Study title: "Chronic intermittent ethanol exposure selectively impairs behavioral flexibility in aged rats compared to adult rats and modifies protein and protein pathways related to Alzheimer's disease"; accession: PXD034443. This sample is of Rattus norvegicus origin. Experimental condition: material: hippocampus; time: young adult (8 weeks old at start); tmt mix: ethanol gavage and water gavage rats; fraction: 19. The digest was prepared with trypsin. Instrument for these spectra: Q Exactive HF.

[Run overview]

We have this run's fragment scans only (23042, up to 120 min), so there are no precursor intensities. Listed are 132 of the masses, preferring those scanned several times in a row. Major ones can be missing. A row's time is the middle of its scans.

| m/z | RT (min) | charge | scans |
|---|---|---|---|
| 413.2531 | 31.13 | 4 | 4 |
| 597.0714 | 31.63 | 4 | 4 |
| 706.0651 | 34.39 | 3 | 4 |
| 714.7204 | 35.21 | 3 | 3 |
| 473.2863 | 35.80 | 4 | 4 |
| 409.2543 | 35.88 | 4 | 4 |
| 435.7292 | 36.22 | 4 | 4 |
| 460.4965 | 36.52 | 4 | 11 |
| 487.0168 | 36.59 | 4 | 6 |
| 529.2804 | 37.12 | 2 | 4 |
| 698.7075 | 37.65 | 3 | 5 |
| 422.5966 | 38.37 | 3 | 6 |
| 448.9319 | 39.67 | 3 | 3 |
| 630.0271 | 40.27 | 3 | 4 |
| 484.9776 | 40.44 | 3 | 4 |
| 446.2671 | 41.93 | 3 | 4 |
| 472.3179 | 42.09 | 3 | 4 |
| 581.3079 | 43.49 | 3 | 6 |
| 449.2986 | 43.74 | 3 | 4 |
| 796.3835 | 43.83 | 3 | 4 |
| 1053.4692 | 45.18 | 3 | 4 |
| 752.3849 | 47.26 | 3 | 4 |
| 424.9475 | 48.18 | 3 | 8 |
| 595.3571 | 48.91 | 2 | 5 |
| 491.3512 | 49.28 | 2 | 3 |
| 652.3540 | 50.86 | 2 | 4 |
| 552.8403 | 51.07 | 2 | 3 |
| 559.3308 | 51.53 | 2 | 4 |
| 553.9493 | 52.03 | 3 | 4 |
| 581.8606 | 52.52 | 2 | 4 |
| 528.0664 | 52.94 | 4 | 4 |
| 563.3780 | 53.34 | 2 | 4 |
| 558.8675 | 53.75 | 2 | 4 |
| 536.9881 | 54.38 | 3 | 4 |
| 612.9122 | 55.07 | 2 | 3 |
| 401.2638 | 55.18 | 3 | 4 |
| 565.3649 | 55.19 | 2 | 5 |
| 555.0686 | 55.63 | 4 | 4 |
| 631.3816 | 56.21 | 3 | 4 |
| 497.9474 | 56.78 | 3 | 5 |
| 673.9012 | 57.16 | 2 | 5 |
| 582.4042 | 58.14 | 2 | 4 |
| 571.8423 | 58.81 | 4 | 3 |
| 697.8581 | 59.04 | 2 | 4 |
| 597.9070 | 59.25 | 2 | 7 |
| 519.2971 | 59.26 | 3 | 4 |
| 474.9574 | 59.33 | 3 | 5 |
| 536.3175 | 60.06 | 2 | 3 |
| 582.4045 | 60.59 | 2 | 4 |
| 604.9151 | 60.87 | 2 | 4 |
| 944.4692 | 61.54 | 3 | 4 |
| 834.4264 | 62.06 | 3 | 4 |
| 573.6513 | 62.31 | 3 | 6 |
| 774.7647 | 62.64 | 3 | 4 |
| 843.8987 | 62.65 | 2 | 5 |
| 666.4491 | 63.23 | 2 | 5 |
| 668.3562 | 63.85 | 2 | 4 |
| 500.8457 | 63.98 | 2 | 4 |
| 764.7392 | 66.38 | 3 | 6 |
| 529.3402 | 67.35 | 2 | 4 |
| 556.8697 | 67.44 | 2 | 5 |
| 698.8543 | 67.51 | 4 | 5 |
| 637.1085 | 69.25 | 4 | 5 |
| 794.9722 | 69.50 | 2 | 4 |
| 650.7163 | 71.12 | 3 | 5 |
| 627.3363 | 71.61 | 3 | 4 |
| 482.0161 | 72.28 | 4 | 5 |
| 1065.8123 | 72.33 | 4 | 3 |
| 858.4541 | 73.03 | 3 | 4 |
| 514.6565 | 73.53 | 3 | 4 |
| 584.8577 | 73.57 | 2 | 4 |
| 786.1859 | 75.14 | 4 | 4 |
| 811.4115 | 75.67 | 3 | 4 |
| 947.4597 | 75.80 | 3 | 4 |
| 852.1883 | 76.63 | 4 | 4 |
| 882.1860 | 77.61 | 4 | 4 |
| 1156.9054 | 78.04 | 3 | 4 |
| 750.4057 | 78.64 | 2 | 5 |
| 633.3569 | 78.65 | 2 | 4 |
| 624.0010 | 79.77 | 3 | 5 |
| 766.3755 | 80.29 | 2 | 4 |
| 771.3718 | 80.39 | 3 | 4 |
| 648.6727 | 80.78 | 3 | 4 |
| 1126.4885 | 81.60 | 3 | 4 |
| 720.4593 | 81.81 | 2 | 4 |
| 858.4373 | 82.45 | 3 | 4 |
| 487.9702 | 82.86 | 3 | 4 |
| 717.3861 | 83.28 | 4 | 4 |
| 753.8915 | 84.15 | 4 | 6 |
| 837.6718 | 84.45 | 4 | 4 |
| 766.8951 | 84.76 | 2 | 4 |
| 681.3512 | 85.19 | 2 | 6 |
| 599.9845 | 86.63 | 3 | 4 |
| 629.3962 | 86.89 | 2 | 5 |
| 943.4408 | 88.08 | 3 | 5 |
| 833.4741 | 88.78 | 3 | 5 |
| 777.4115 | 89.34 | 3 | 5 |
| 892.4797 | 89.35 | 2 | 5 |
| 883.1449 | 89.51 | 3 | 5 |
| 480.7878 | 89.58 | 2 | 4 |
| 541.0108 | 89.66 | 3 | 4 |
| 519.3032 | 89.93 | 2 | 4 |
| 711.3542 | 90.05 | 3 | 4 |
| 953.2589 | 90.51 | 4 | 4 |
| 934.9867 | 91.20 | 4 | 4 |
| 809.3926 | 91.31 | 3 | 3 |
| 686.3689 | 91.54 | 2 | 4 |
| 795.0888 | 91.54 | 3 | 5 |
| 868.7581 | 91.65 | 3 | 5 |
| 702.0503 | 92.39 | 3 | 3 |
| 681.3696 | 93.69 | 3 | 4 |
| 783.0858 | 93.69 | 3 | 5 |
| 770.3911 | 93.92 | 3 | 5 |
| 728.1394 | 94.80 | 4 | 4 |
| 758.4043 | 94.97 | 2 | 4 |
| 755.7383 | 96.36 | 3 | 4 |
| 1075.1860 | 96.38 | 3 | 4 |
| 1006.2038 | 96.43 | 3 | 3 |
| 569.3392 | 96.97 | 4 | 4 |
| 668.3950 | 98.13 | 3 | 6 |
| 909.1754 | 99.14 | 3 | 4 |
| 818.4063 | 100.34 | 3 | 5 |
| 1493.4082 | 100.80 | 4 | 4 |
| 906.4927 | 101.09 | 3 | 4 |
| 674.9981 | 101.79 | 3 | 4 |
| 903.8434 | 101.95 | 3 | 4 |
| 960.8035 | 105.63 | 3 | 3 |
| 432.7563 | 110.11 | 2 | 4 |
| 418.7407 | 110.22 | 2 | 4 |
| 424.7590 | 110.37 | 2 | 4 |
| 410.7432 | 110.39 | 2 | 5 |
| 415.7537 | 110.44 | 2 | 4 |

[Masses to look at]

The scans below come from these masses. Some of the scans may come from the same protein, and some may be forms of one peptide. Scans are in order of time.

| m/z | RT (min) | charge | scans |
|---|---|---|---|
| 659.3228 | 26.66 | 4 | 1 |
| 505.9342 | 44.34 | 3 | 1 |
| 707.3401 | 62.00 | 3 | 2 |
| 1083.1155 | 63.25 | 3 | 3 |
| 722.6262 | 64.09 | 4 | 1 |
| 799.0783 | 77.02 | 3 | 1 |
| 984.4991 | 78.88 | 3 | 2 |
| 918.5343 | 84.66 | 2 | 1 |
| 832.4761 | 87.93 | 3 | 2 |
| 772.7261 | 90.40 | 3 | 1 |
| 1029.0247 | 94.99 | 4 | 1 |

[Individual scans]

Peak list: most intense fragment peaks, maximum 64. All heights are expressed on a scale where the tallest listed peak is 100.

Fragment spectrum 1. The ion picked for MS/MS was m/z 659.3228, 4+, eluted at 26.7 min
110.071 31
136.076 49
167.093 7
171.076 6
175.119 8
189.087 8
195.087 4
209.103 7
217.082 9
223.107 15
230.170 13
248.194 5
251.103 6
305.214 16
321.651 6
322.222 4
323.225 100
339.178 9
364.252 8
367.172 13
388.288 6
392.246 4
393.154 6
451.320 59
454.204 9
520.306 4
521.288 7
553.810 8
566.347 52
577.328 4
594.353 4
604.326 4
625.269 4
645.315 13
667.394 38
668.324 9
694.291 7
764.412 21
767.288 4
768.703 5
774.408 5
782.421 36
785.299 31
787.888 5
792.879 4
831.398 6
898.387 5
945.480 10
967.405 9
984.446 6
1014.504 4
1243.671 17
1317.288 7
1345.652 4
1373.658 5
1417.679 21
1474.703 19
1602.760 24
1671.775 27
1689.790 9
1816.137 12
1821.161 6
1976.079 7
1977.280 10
Sequence: [TMTpro]-ATGHSGGGC[Carbamidomethyl]ISQGQSYDTDK[TMTpro]
Probability correct: 90%
Protein: protein-ribulosamine 3-kinase (Fn3krp, F7F739)
Ions assigned: y1 = 451.32, y2 = 566.35, y3 = 667.39, y4 = 782.42, y5 = 945.48, y9 = 1345.65, b11++ = 645.32, b12 = 1417.68, b13 = 1474.70, b14 = 1602.76, b15 = 1689.79, b17++ = 984.45, y4-H2O = 764.41, y6-H2O = 1014.50, b14-H2O++ = 792.88, b15-H2O = 1671.78, int GH-CO = 167.09, int DT-CO = 189.09, int GH = 195.09, int DT = 217.08, int SY-CO = 223.11, int SY = 251.10, immonium H = 110.07, immonium Y = 136.08, tag ion = 305.21

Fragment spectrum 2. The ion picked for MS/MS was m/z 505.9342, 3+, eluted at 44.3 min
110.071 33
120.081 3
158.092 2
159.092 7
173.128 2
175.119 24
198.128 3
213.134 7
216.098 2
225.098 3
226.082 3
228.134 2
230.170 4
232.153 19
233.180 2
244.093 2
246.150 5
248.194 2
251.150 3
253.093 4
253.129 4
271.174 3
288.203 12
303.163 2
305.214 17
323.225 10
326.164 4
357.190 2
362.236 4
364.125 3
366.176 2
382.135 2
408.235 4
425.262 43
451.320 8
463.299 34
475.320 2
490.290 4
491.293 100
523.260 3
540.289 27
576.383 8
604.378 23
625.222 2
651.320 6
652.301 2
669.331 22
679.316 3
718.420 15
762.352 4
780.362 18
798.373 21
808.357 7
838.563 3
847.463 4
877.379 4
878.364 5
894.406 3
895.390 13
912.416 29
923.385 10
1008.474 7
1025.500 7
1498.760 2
Sequence: [TMTpro]-WINEEDHLR
Probability correct: 99%
Protein: Creatine kinase B-type (Ckb, P07335)
Ions assigned: y1 = 175.12, y2 = 288.20, y3 = 425.26, y3++ = 213.13, y4 = 540.29, y5 = 669.33, y6 = 798.37, y7 = 912.42, y8 = 1025.50, b1 = 491.29, b2 = 604.38, b3 = 718.42, b4 = 847.46, y1-NH3 = 158.09, y2-NH3 = 271.17, y3-NH3 = 408.24, y4-NH3 = 523.26, y5-H2O = 651.32, y5-NH3 = 652.30, y5-H2O++ = 326.16, y6-H2O = 780.36, y7-H2O = 894.41, y7-NH3 = 895.39, y8-NH3 = 1008.47, a1 = 463.30, a2 = 576.38, int NE-CO = 216.10, int DH-CO = 225.10, int NE-H2O = 226.08, int IN = 228.13, int NE = 244.09, int HL = 251.15, int DH = 253.09, int EDH-H2O = 364.13, int DHL = 366.18, int EDH = 382.14, immonium H = 110.07, immonium W = 159.09, tag ion = 305.21

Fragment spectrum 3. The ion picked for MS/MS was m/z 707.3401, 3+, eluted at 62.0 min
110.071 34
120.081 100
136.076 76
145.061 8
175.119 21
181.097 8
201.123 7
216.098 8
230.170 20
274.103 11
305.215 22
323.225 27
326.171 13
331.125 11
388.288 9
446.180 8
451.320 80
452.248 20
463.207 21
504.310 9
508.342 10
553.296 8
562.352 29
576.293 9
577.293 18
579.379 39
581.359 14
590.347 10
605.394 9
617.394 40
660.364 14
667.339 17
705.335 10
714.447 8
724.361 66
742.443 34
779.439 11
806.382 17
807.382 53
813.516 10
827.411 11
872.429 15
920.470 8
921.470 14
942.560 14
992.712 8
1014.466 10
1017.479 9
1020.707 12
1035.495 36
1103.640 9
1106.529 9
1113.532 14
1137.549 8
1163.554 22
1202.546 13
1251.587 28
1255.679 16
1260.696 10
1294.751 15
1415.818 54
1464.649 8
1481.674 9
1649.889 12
Sequence: [TMTpro]-M[Oxidation]TNGFSGADLTEIC[Carbamidomethyl]QR
Probability correct: 99%
Protein: Transitional endoplasmic reticulum ATPase (Vcp, P46462)
Ions assigned: y1 = 175.12, y3 = 463.21, y4 = 576.29, y5 = 705.34, y6 = 806.38, b1 = 452.25, b2 = 553.30, b3 = 667.34, b4 = 724.36, y3-NH3 = 446.18, b4-CH4SO = 660.36, b9-CH4SO = 1137.55, int SGA = 216.10, int SGAD = 331.13, immonium F = 120.08, tag ion = 305.22

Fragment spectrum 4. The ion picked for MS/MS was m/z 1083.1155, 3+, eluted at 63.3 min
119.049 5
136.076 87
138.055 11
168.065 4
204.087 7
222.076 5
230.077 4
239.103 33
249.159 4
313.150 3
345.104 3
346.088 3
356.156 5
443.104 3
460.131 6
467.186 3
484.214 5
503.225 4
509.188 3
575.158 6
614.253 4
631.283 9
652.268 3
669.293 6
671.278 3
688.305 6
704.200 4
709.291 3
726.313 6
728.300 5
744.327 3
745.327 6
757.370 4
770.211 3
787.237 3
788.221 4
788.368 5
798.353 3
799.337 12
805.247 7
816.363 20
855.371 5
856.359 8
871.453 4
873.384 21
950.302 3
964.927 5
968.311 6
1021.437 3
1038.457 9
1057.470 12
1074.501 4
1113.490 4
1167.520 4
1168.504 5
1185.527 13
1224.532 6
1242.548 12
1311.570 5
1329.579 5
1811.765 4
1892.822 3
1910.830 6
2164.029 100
Sequence: FPSGNQGGAGPSQGSGGGTGGNVYTEDNDDDLYG
Probability correct: 90%
Protein: Transitional endoplasmic reticulum ATPase (Vcp, P46462)
Ions assigned: y2 = 239.10, b5 = 503.23, b6 = 631.28, b7 = 688.31, b8 = 745.33, b9 = 816.36, b10 = 873.38, b12 = 1057.47, b13 = 1185.53, b14 = 1242.55, b15 = 1329.58, b6-NH3 = 614.25, b7-NH3 = 671.28, b8-NH3 = 728.30, b9-H2O = 798.35, b9-NH3 = 799.34, b10-H2O = 855.37, b10-NH3 = 856.36, b13-H2O = 1167.52, b13-NH3 = 1168.50, b14-H2O = 1224.53, b15-H2O = 1311.57, b22-H2O = 1811.77, b23-H2O = 1910.83, a9 = 788.37, int DN = 230.08, int PSQ = 313.15, int DND = 345.10, int DDD = 346.09, int PSGN = 356.16, int DNDD = 460.13, int PSGNQ = 484.21, int YTED = 509.19, immonium Y = 136.08

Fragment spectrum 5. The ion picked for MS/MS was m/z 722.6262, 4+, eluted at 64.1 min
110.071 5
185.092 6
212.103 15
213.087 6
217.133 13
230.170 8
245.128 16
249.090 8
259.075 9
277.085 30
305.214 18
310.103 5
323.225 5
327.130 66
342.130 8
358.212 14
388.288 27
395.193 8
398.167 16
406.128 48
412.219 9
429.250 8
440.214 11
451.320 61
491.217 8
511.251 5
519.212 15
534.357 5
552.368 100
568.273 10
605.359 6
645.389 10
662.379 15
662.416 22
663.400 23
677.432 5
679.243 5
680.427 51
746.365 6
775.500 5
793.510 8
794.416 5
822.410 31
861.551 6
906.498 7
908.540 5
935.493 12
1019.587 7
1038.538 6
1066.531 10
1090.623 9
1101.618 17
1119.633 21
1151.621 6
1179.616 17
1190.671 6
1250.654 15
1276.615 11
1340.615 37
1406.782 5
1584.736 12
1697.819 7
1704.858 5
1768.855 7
Sequence: M[Oxidation]EEIC[Carbamidomethyl]GGDK[TMTpro]PFLAPNDLQTK[TMTpro]
Probability correct: 99%
Protein: Atlastin-1 (Atl1, Q6PST4)
Ions assigned: y1 = 451.32, y2 = 552.37, y3 = 680.43, y4 = 793.51, y5 = 908.54, y7 = 1119.63, y8 = 1190.67, b2 = 277.09, b3 = 406.13, b4 = 519.21, b5 = 679.24, b9 = 1340.62, b11 = 1584.74, b12 = 1697.82, b13 = 1768.86, y2-H2O = 534.36, y3-H2O = 662.42, y3-NH3 = 663.40, y4-H2O = 775.50, y7-H2O = 1101.62, b2-CH4SO = 213.09, b2-H2O = 259.08, b3-CH4SO = 342.13, b9-CH4SO = 1276.62, b13-CH4SO = 1704.86, a2 = 249.09, a4 = 491.22, int PN = 212.10, int PF-CO = 217.13, int PF = 245.13, int PND = 327.13, int PFL = 358.21, int APND = 398.17, int PFLA = 429.25, int PNDL = 440.21, int PNDLQ = 568.27, int GDK[TMTpro] = 605.36, int DK[TMTpro]P = 645.39, int GGDK[TMTpro] = 662.38, int K[TMTpro]PF = 677.43, tag ion = 305.21

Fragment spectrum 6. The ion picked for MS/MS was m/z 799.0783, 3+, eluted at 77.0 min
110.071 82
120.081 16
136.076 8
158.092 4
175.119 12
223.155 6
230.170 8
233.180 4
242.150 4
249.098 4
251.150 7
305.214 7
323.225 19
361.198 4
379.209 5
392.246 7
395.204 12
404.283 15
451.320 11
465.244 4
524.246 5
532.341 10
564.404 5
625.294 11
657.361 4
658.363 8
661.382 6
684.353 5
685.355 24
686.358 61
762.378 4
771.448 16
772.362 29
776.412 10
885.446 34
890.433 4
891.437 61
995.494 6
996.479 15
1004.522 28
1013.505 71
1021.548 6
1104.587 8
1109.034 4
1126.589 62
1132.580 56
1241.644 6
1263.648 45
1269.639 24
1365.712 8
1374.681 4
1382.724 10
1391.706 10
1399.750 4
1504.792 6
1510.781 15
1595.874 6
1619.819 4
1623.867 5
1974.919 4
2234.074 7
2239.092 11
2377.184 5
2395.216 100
Sequence: [TMTpro]-VQEDDLQHLQLFTEYGR
Probability correct: 99%
Protein: Atlastin-1 (Atl1, Q6PST4)
Ions assigned: y1 = 175.12, y3 = 395.20, y4 = 524.25, y5 = 625.29, y6 = 772.36, y7 = 885.45, y8 = 1013.51, y9 = 1126.59, y10 = 1263.65, y11 = 1391.71, y12 = 1504.79, y13 = 1619.82, y16++ = 996.48, b1 = 404.28, b2 = 532.34, b3 = 661.38, b4 = 776.41, b5 = 891.44, b6 = 1004.52, b7 = 1132.58, b8 = 1269.64, b9 = 1382.72, b10 = 1510.78, b11 = 1623.87, y1-NH3 = 158.09, y8-H2O = 995.49, y11-NH3 = 1374.68, y16-NH3 = 1974.92, a7 = 1104.59, a8 = 1241.64, a11 = 1595.87, precursor = 2395.22, int HL-CO = 223.16, int LQ = 242.15, int HL = 251.15, int LQH = 379.21, immonium H = 110.07, immonium F = 120.08, immonium Y = 136.08, tag ion = 305.21

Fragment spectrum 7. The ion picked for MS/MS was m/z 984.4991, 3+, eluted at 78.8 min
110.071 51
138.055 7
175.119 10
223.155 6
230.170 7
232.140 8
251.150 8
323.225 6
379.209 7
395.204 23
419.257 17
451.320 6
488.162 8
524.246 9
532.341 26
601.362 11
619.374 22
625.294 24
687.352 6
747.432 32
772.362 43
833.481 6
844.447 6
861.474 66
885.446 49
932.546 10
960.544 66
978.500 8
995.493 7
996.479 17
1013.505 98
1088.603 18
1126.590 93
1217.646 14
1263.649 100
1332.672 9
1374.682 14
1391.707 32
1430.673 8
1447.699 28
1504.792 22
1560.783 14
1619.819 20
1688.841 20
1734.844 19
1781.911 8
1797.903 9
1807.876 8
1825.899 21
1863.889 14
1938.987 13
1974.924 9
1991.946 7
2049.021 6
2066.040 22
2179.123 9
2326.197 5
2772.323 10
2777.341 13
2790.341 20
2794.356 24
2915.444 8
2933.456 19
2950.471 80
Against scan 6, this peptide measures about 556.26 Da heavier. The peaks in common include that scan's y7, y8, y9, y10, y11, y12, y13 and y16++. Moved by the same mass: that scan's b1 to 960.54 (b6 here), b2 to 1088.60 (b7 here), b3 to 1217.65 (b8 here), b4 to 1332.67 (b9 here), b5 to 1447.70 (b10 here).
Sequence: [TMTpro]-NLSQNVQEDDLQHLQLFTEYGR
Probability correct: 99%
Protein: Atlastin-1 (Atl1, Q6PST4)
Ions assigned: y1 = 175.12, y2 = 232.14, y3 = 395.20, y4 = 524.25, y5 = 625.29, y6 = 772.36, y7 = 885.45, y8 = 1013.51, y9 = 1126.59, y10 = 1263.65, y11 = 1391.71, y12 = 1504.79, y13 = 1619.82, y14 = 1734.84, y15 = 1863.89, y16 = 1991.95, y16++ = 996.48, b1 = 419.26, b2 = 532.34, b3 = 619.37, b4 = 747.43, b5 = 861.47, b6 = 960.54, b7 = 1088.60, b8 = 1217.65, b9 = 1332.67, b10 = 1447.70, b11 = 1560.78, b12 = 1688.84, b13 = 1825.90, b14 = 1938.99, y8-H2O = 995.49, y11-NH3 = 1374.68, y11-H2O++ = 687.35, y16-NH3 = 1974.92, b3-H2O = 601.36, b5-NH3 = 844.45, b10-NH3 = 1430.67, b13-H2O = 1807.88, b15-H2O = 2049.02, a5 = 833.48, a6 = 932.55, a13 = 1797.90, precursor-H2O+++ = 978.50, int HL-CO = 223.16, int HL = 251.15, int LQH = 379.21, int QEDD = 488.16, immonium H = 110.07

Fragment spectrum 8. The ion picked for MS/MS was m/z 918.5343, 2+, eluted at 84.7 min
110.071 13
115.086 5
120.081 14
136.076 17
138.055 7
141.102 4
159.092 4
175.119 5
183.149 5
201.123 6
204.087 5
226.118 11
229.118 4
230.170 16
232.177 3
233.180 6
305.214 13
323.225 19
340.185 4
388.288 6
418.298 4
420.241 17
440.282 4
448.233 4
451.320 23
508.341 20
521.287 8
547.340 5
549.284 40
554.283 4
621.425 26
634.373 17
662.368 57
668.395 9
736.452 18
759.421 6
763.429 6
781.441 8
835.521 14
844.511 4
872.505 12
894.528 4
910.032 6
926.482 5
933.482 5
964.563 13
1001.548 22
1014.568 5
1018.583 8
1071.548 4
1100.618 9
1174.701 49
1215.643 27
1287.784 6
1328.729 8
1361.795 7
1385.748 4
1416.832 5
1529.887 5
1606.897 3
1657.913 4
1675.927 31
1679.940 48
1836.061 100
Sequence: [TMTpro]-DELPIEVDLGK[TMTpro]
Probability correct: 99%
Protein: Required for meiotic nuclear division 5 homolog A (Rmnd5a, A0ABK0M194)
Ions assigned: y1 = 451.32, y2 = 508.34, y3 = 621.43, y4 = 736.45, y5 = 835.52, y6 = 964.56, y8 = 1174.70, y9 = 1287.78, y10 = 1416.83, b1 = 420.24, b2 = 549.28, b3 = 662.37, b4 = 759.42, b5 = 872.51, b6 = 1001.55, b7 = 1100.62, b8 = 1215.64, b9 = 1328.73, b10 = 1385.75, a2 = 521.29, a3 = 634.37, a5 = 844.51, precursor = 1836.06, int EV-CO = 201.12, int EV = 229.12, int ELP = 340.19, int PIEVD = 554.28, tag ion = 305.21

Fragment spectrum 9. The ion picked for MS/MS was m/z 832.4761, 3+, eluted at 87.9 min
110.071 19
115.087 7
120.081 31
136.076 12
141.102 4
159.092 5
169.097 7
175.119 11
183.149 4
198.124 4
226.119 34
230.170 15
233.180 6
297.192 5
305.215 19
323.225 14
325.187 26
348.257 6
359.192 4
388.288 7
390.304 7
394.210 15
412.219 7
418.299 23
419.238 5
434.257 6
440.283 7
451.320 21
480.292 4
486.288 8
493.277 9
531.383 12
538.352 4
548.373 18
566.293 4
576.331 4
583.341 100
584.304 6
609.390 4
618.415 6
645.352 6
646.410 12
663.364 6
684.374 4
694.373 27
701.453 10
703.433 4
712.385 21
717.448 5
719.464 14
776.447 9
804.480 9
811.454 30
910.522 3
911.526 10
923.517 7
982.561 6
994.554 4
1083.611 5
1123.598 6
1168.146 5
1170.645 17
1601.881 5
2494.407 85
Sequence: [TMTpro]-EAASLFAEMFGGK[TMTpro]PK[TMTpro]
Probability correct: 90%
Protein: G-protein coupled receptor-associated sorting protein 1 (Gprasp1, Q920R4)
Ions assigned: y1 = 451.32, y2 = 548.37, b1 = 434.26, b3 = 576.33, b4 = 663.36, b5 = 776.45, b6 = 923.52, b7 = 994.55, b8 = 1123.60, b4-H2O = 645.35, immonium F = 120.08, tag ion = 305.22

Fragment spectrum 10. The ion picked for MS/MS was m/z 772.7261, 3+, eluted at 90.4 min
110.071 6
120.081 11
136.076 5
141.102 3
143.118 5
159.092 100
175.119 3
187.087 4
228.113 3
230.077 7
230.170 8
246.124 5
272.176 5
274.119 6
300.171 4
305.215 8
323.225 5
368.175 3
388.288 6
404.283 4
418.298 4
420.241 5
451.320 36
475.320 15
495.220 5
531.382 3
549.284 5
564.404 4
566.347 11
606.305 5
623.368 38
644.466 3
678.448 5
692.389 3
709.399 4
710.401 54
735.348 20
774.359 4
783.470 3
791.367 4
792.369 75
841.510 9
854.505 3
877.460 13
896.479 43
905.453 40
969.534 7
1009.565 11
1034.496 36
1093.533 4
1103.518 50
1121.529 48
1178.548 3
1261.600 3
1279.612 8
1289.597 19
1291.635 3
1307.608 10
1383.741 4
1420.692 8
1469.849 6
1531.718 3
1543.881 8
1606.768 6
Sequence: [TMTpro]-DEGEGIESWLWSGDK[TMTpro]
Probability correct: 99%
Protein: G-protein coupled receptor-associated sorting protein 1 (Gprasp1, Q920R4)
Ions assigned: y1 = 451.32, y2 = 566.35, y3 = 623.37, y4 = 710.40, y5 = 896.48, y6 = 1009.57, b1 = 420.24, b2 = 549.28, b3 = 606.31, b4 = 735.35, b5 = 792.37, b6 = 905.45, b7 = 1034.50, b8 = 1121.53, b9 = 1307.61, b10 = 1420.69, b11 = 1606.77, y4-H2O = 692.39, b5-H2O = 774.36, b8-H2O = 1103.52, b9-H2O = 1289.60, a6 = 877.46, a8 = 1093.53, a9 = 1279.61, int SW-CO = 246.12, int WL-CO = 272.18, int SW = 274.12, int WL = 300.17, immonium W = 159.09, tag ion = 305.22

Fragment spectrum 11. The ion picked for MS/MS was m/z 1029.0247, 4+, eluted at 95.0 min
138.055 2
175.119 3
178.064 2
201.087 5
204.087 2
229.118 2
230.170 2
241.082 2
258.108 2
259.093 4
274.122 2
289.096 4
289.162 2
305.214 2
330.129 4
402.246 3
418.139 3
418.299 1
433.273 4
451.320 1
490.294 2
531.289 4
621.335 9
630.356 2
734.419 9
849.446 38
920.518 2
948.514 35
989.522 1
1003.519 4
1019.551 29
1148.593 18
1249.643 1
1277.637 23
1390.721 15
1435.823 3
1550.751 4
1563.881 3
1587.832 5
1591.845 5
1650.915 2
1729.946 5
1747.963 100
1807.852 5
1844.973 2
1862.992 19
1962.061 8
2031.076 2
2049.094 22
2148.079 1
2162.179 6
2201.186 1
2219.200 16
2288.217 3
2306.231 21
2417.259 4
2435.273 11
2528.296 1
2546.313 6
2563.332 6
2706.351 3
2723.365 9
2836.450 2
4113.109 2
Sequence: [TMTpro]-QGMLDVAEELC[Carbamidomethyl]QESGLSVDPSQK[TMTpro]EPFVELNR
Probability correct: 99%
Protein: Required for meiotic nuclear division 5 homolog A (Rmnd5a, A0ABK0M194)
Ions assigned: y1 = 175.12, y2 = 289.16, y3 = 402.25, y4 = 531.29, y5 = 630.36, y8 = 1003.52, y9 = 1435.82, y10 = 1563.88, y11 = 1650.92, y12 = 1747.96, y13 = 1862.99, y14 = 1962.06, y15 = 2049.09, y16 = 2162.18, y17 = 2219.20, y18 = 2306.23, y19 = 2435.27, y20 = 2563.33, y21 = 2723.37, y22 = 2836.45, b1 = 433.27, b2 = 490.29, b3 = 621.34, b4 = 734.42, b5 = 849.45, b6 = 948.51, b7 = 1019.55, b8 = 1148.59, b9 = 1277.64, b10 = 1390.72, b11 = 1550.75, b13 = 1807.85, y12-H2O = 1729.95, y13-H2O = 1844.97, y15-H2O = 2031.08, y17-H2O = 2201.19, y18-H2O = 2288.22, y19-H2O = 2417.26, y20-NH3 = 2546.31, y21-NH3 = 2706.35, a6 = 920.52, a9 = 1249.64, int AE = 201.09, int LD = 229.12, int EE-H2O = 241.08, int QE = 258.11, int EE = 259.09, int LC[Carbamidomethyl] = 274.12, int C[Carbamidomethyl]Q = 289.10, int AEE = 330.13, int C[Carbamidomethyl]QE = 418.14, tag ion = 305.21

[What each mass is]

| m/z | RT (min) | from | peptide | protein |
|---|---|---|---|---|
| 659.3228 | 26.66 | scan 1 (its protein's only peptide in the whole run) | [TMTpro]-ATGHSGGGC[Carbamidomethyl]ISQGQSYDTDK[TMTpro] | Fn3krp (rests on one peptide) |
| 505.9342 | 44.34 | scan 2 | [TMTpro]-WINEEDHLR | Ckb |
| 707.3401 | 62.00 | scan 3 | [TMTpro]-M[Oxidation]TNGFSGADLTEIC[Carbamidomethyl]QR | Vcp |
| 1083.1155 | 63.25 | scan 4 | FPSGNQGGAGPSQGSGGGTGGNVYTEDNDDDLYG | Vcp |
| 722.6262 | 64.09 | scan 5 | M[Oxidation]EEIC[Carbamidomethyl]GGDK[TMTpro]PFLAPNDLQTK[TMTpro] | Atl1 |
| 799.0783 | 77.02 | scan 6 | [TMTpro]-VQEDDLQHLQLFTEYGR | Atl1 |
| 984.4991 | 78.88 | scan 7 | [TMTpro]-NLSQNVQEDDLQHLQLFTEYGR | Atl1 |
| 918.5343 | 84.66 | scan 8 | [TMTpro]-DELPIEVDLGK[TMTpro] | Rmnd5a |
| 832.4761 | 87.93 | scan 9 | [TMTpro]-EAASLFAEMFGGK[TMTpro]PK[TMTpro] | Gprasp1 |
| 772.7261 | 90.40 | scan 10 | [TMTpro]-DEGEGIESWLWSGDK[TMTpro] | Gprasp1 |
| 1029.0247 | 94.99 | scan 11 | [TMTpro]-QGMLDVAEELC[Carbamidomethyl]QESGLSVDPSQK[TMTpro]EPFVELNR | Rmnd5a |

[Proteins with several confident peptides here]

- Scans 3 and 4: 2 peptides of Transitional endoplasmic reticulum ATPase (Vcp, P46462). These scans cover residues 678-693 and 773-806 of its 806 residues.
- Scans 5, 6 and 7: 3 peptides of Atlastin-1 (Atl1, Q6PST4). These scans cover residues 177-198 and 371-390 of its 558 residues.
- Scans 8 and 11: 2 peptides of Required for meiotic nuclear division 5 homolog A (Rmnd5a, A0ABK0M194). These scans cover residues 129-159 and 316-326 of its 391 residues.
- Scans 9 and 10: 2 peptides of G-protein coupled receptor-associated sorting protein 1 (Gprasp1, Q920R4). These scans cover residues 894-908 and 1032-1046 of its 1346 residues.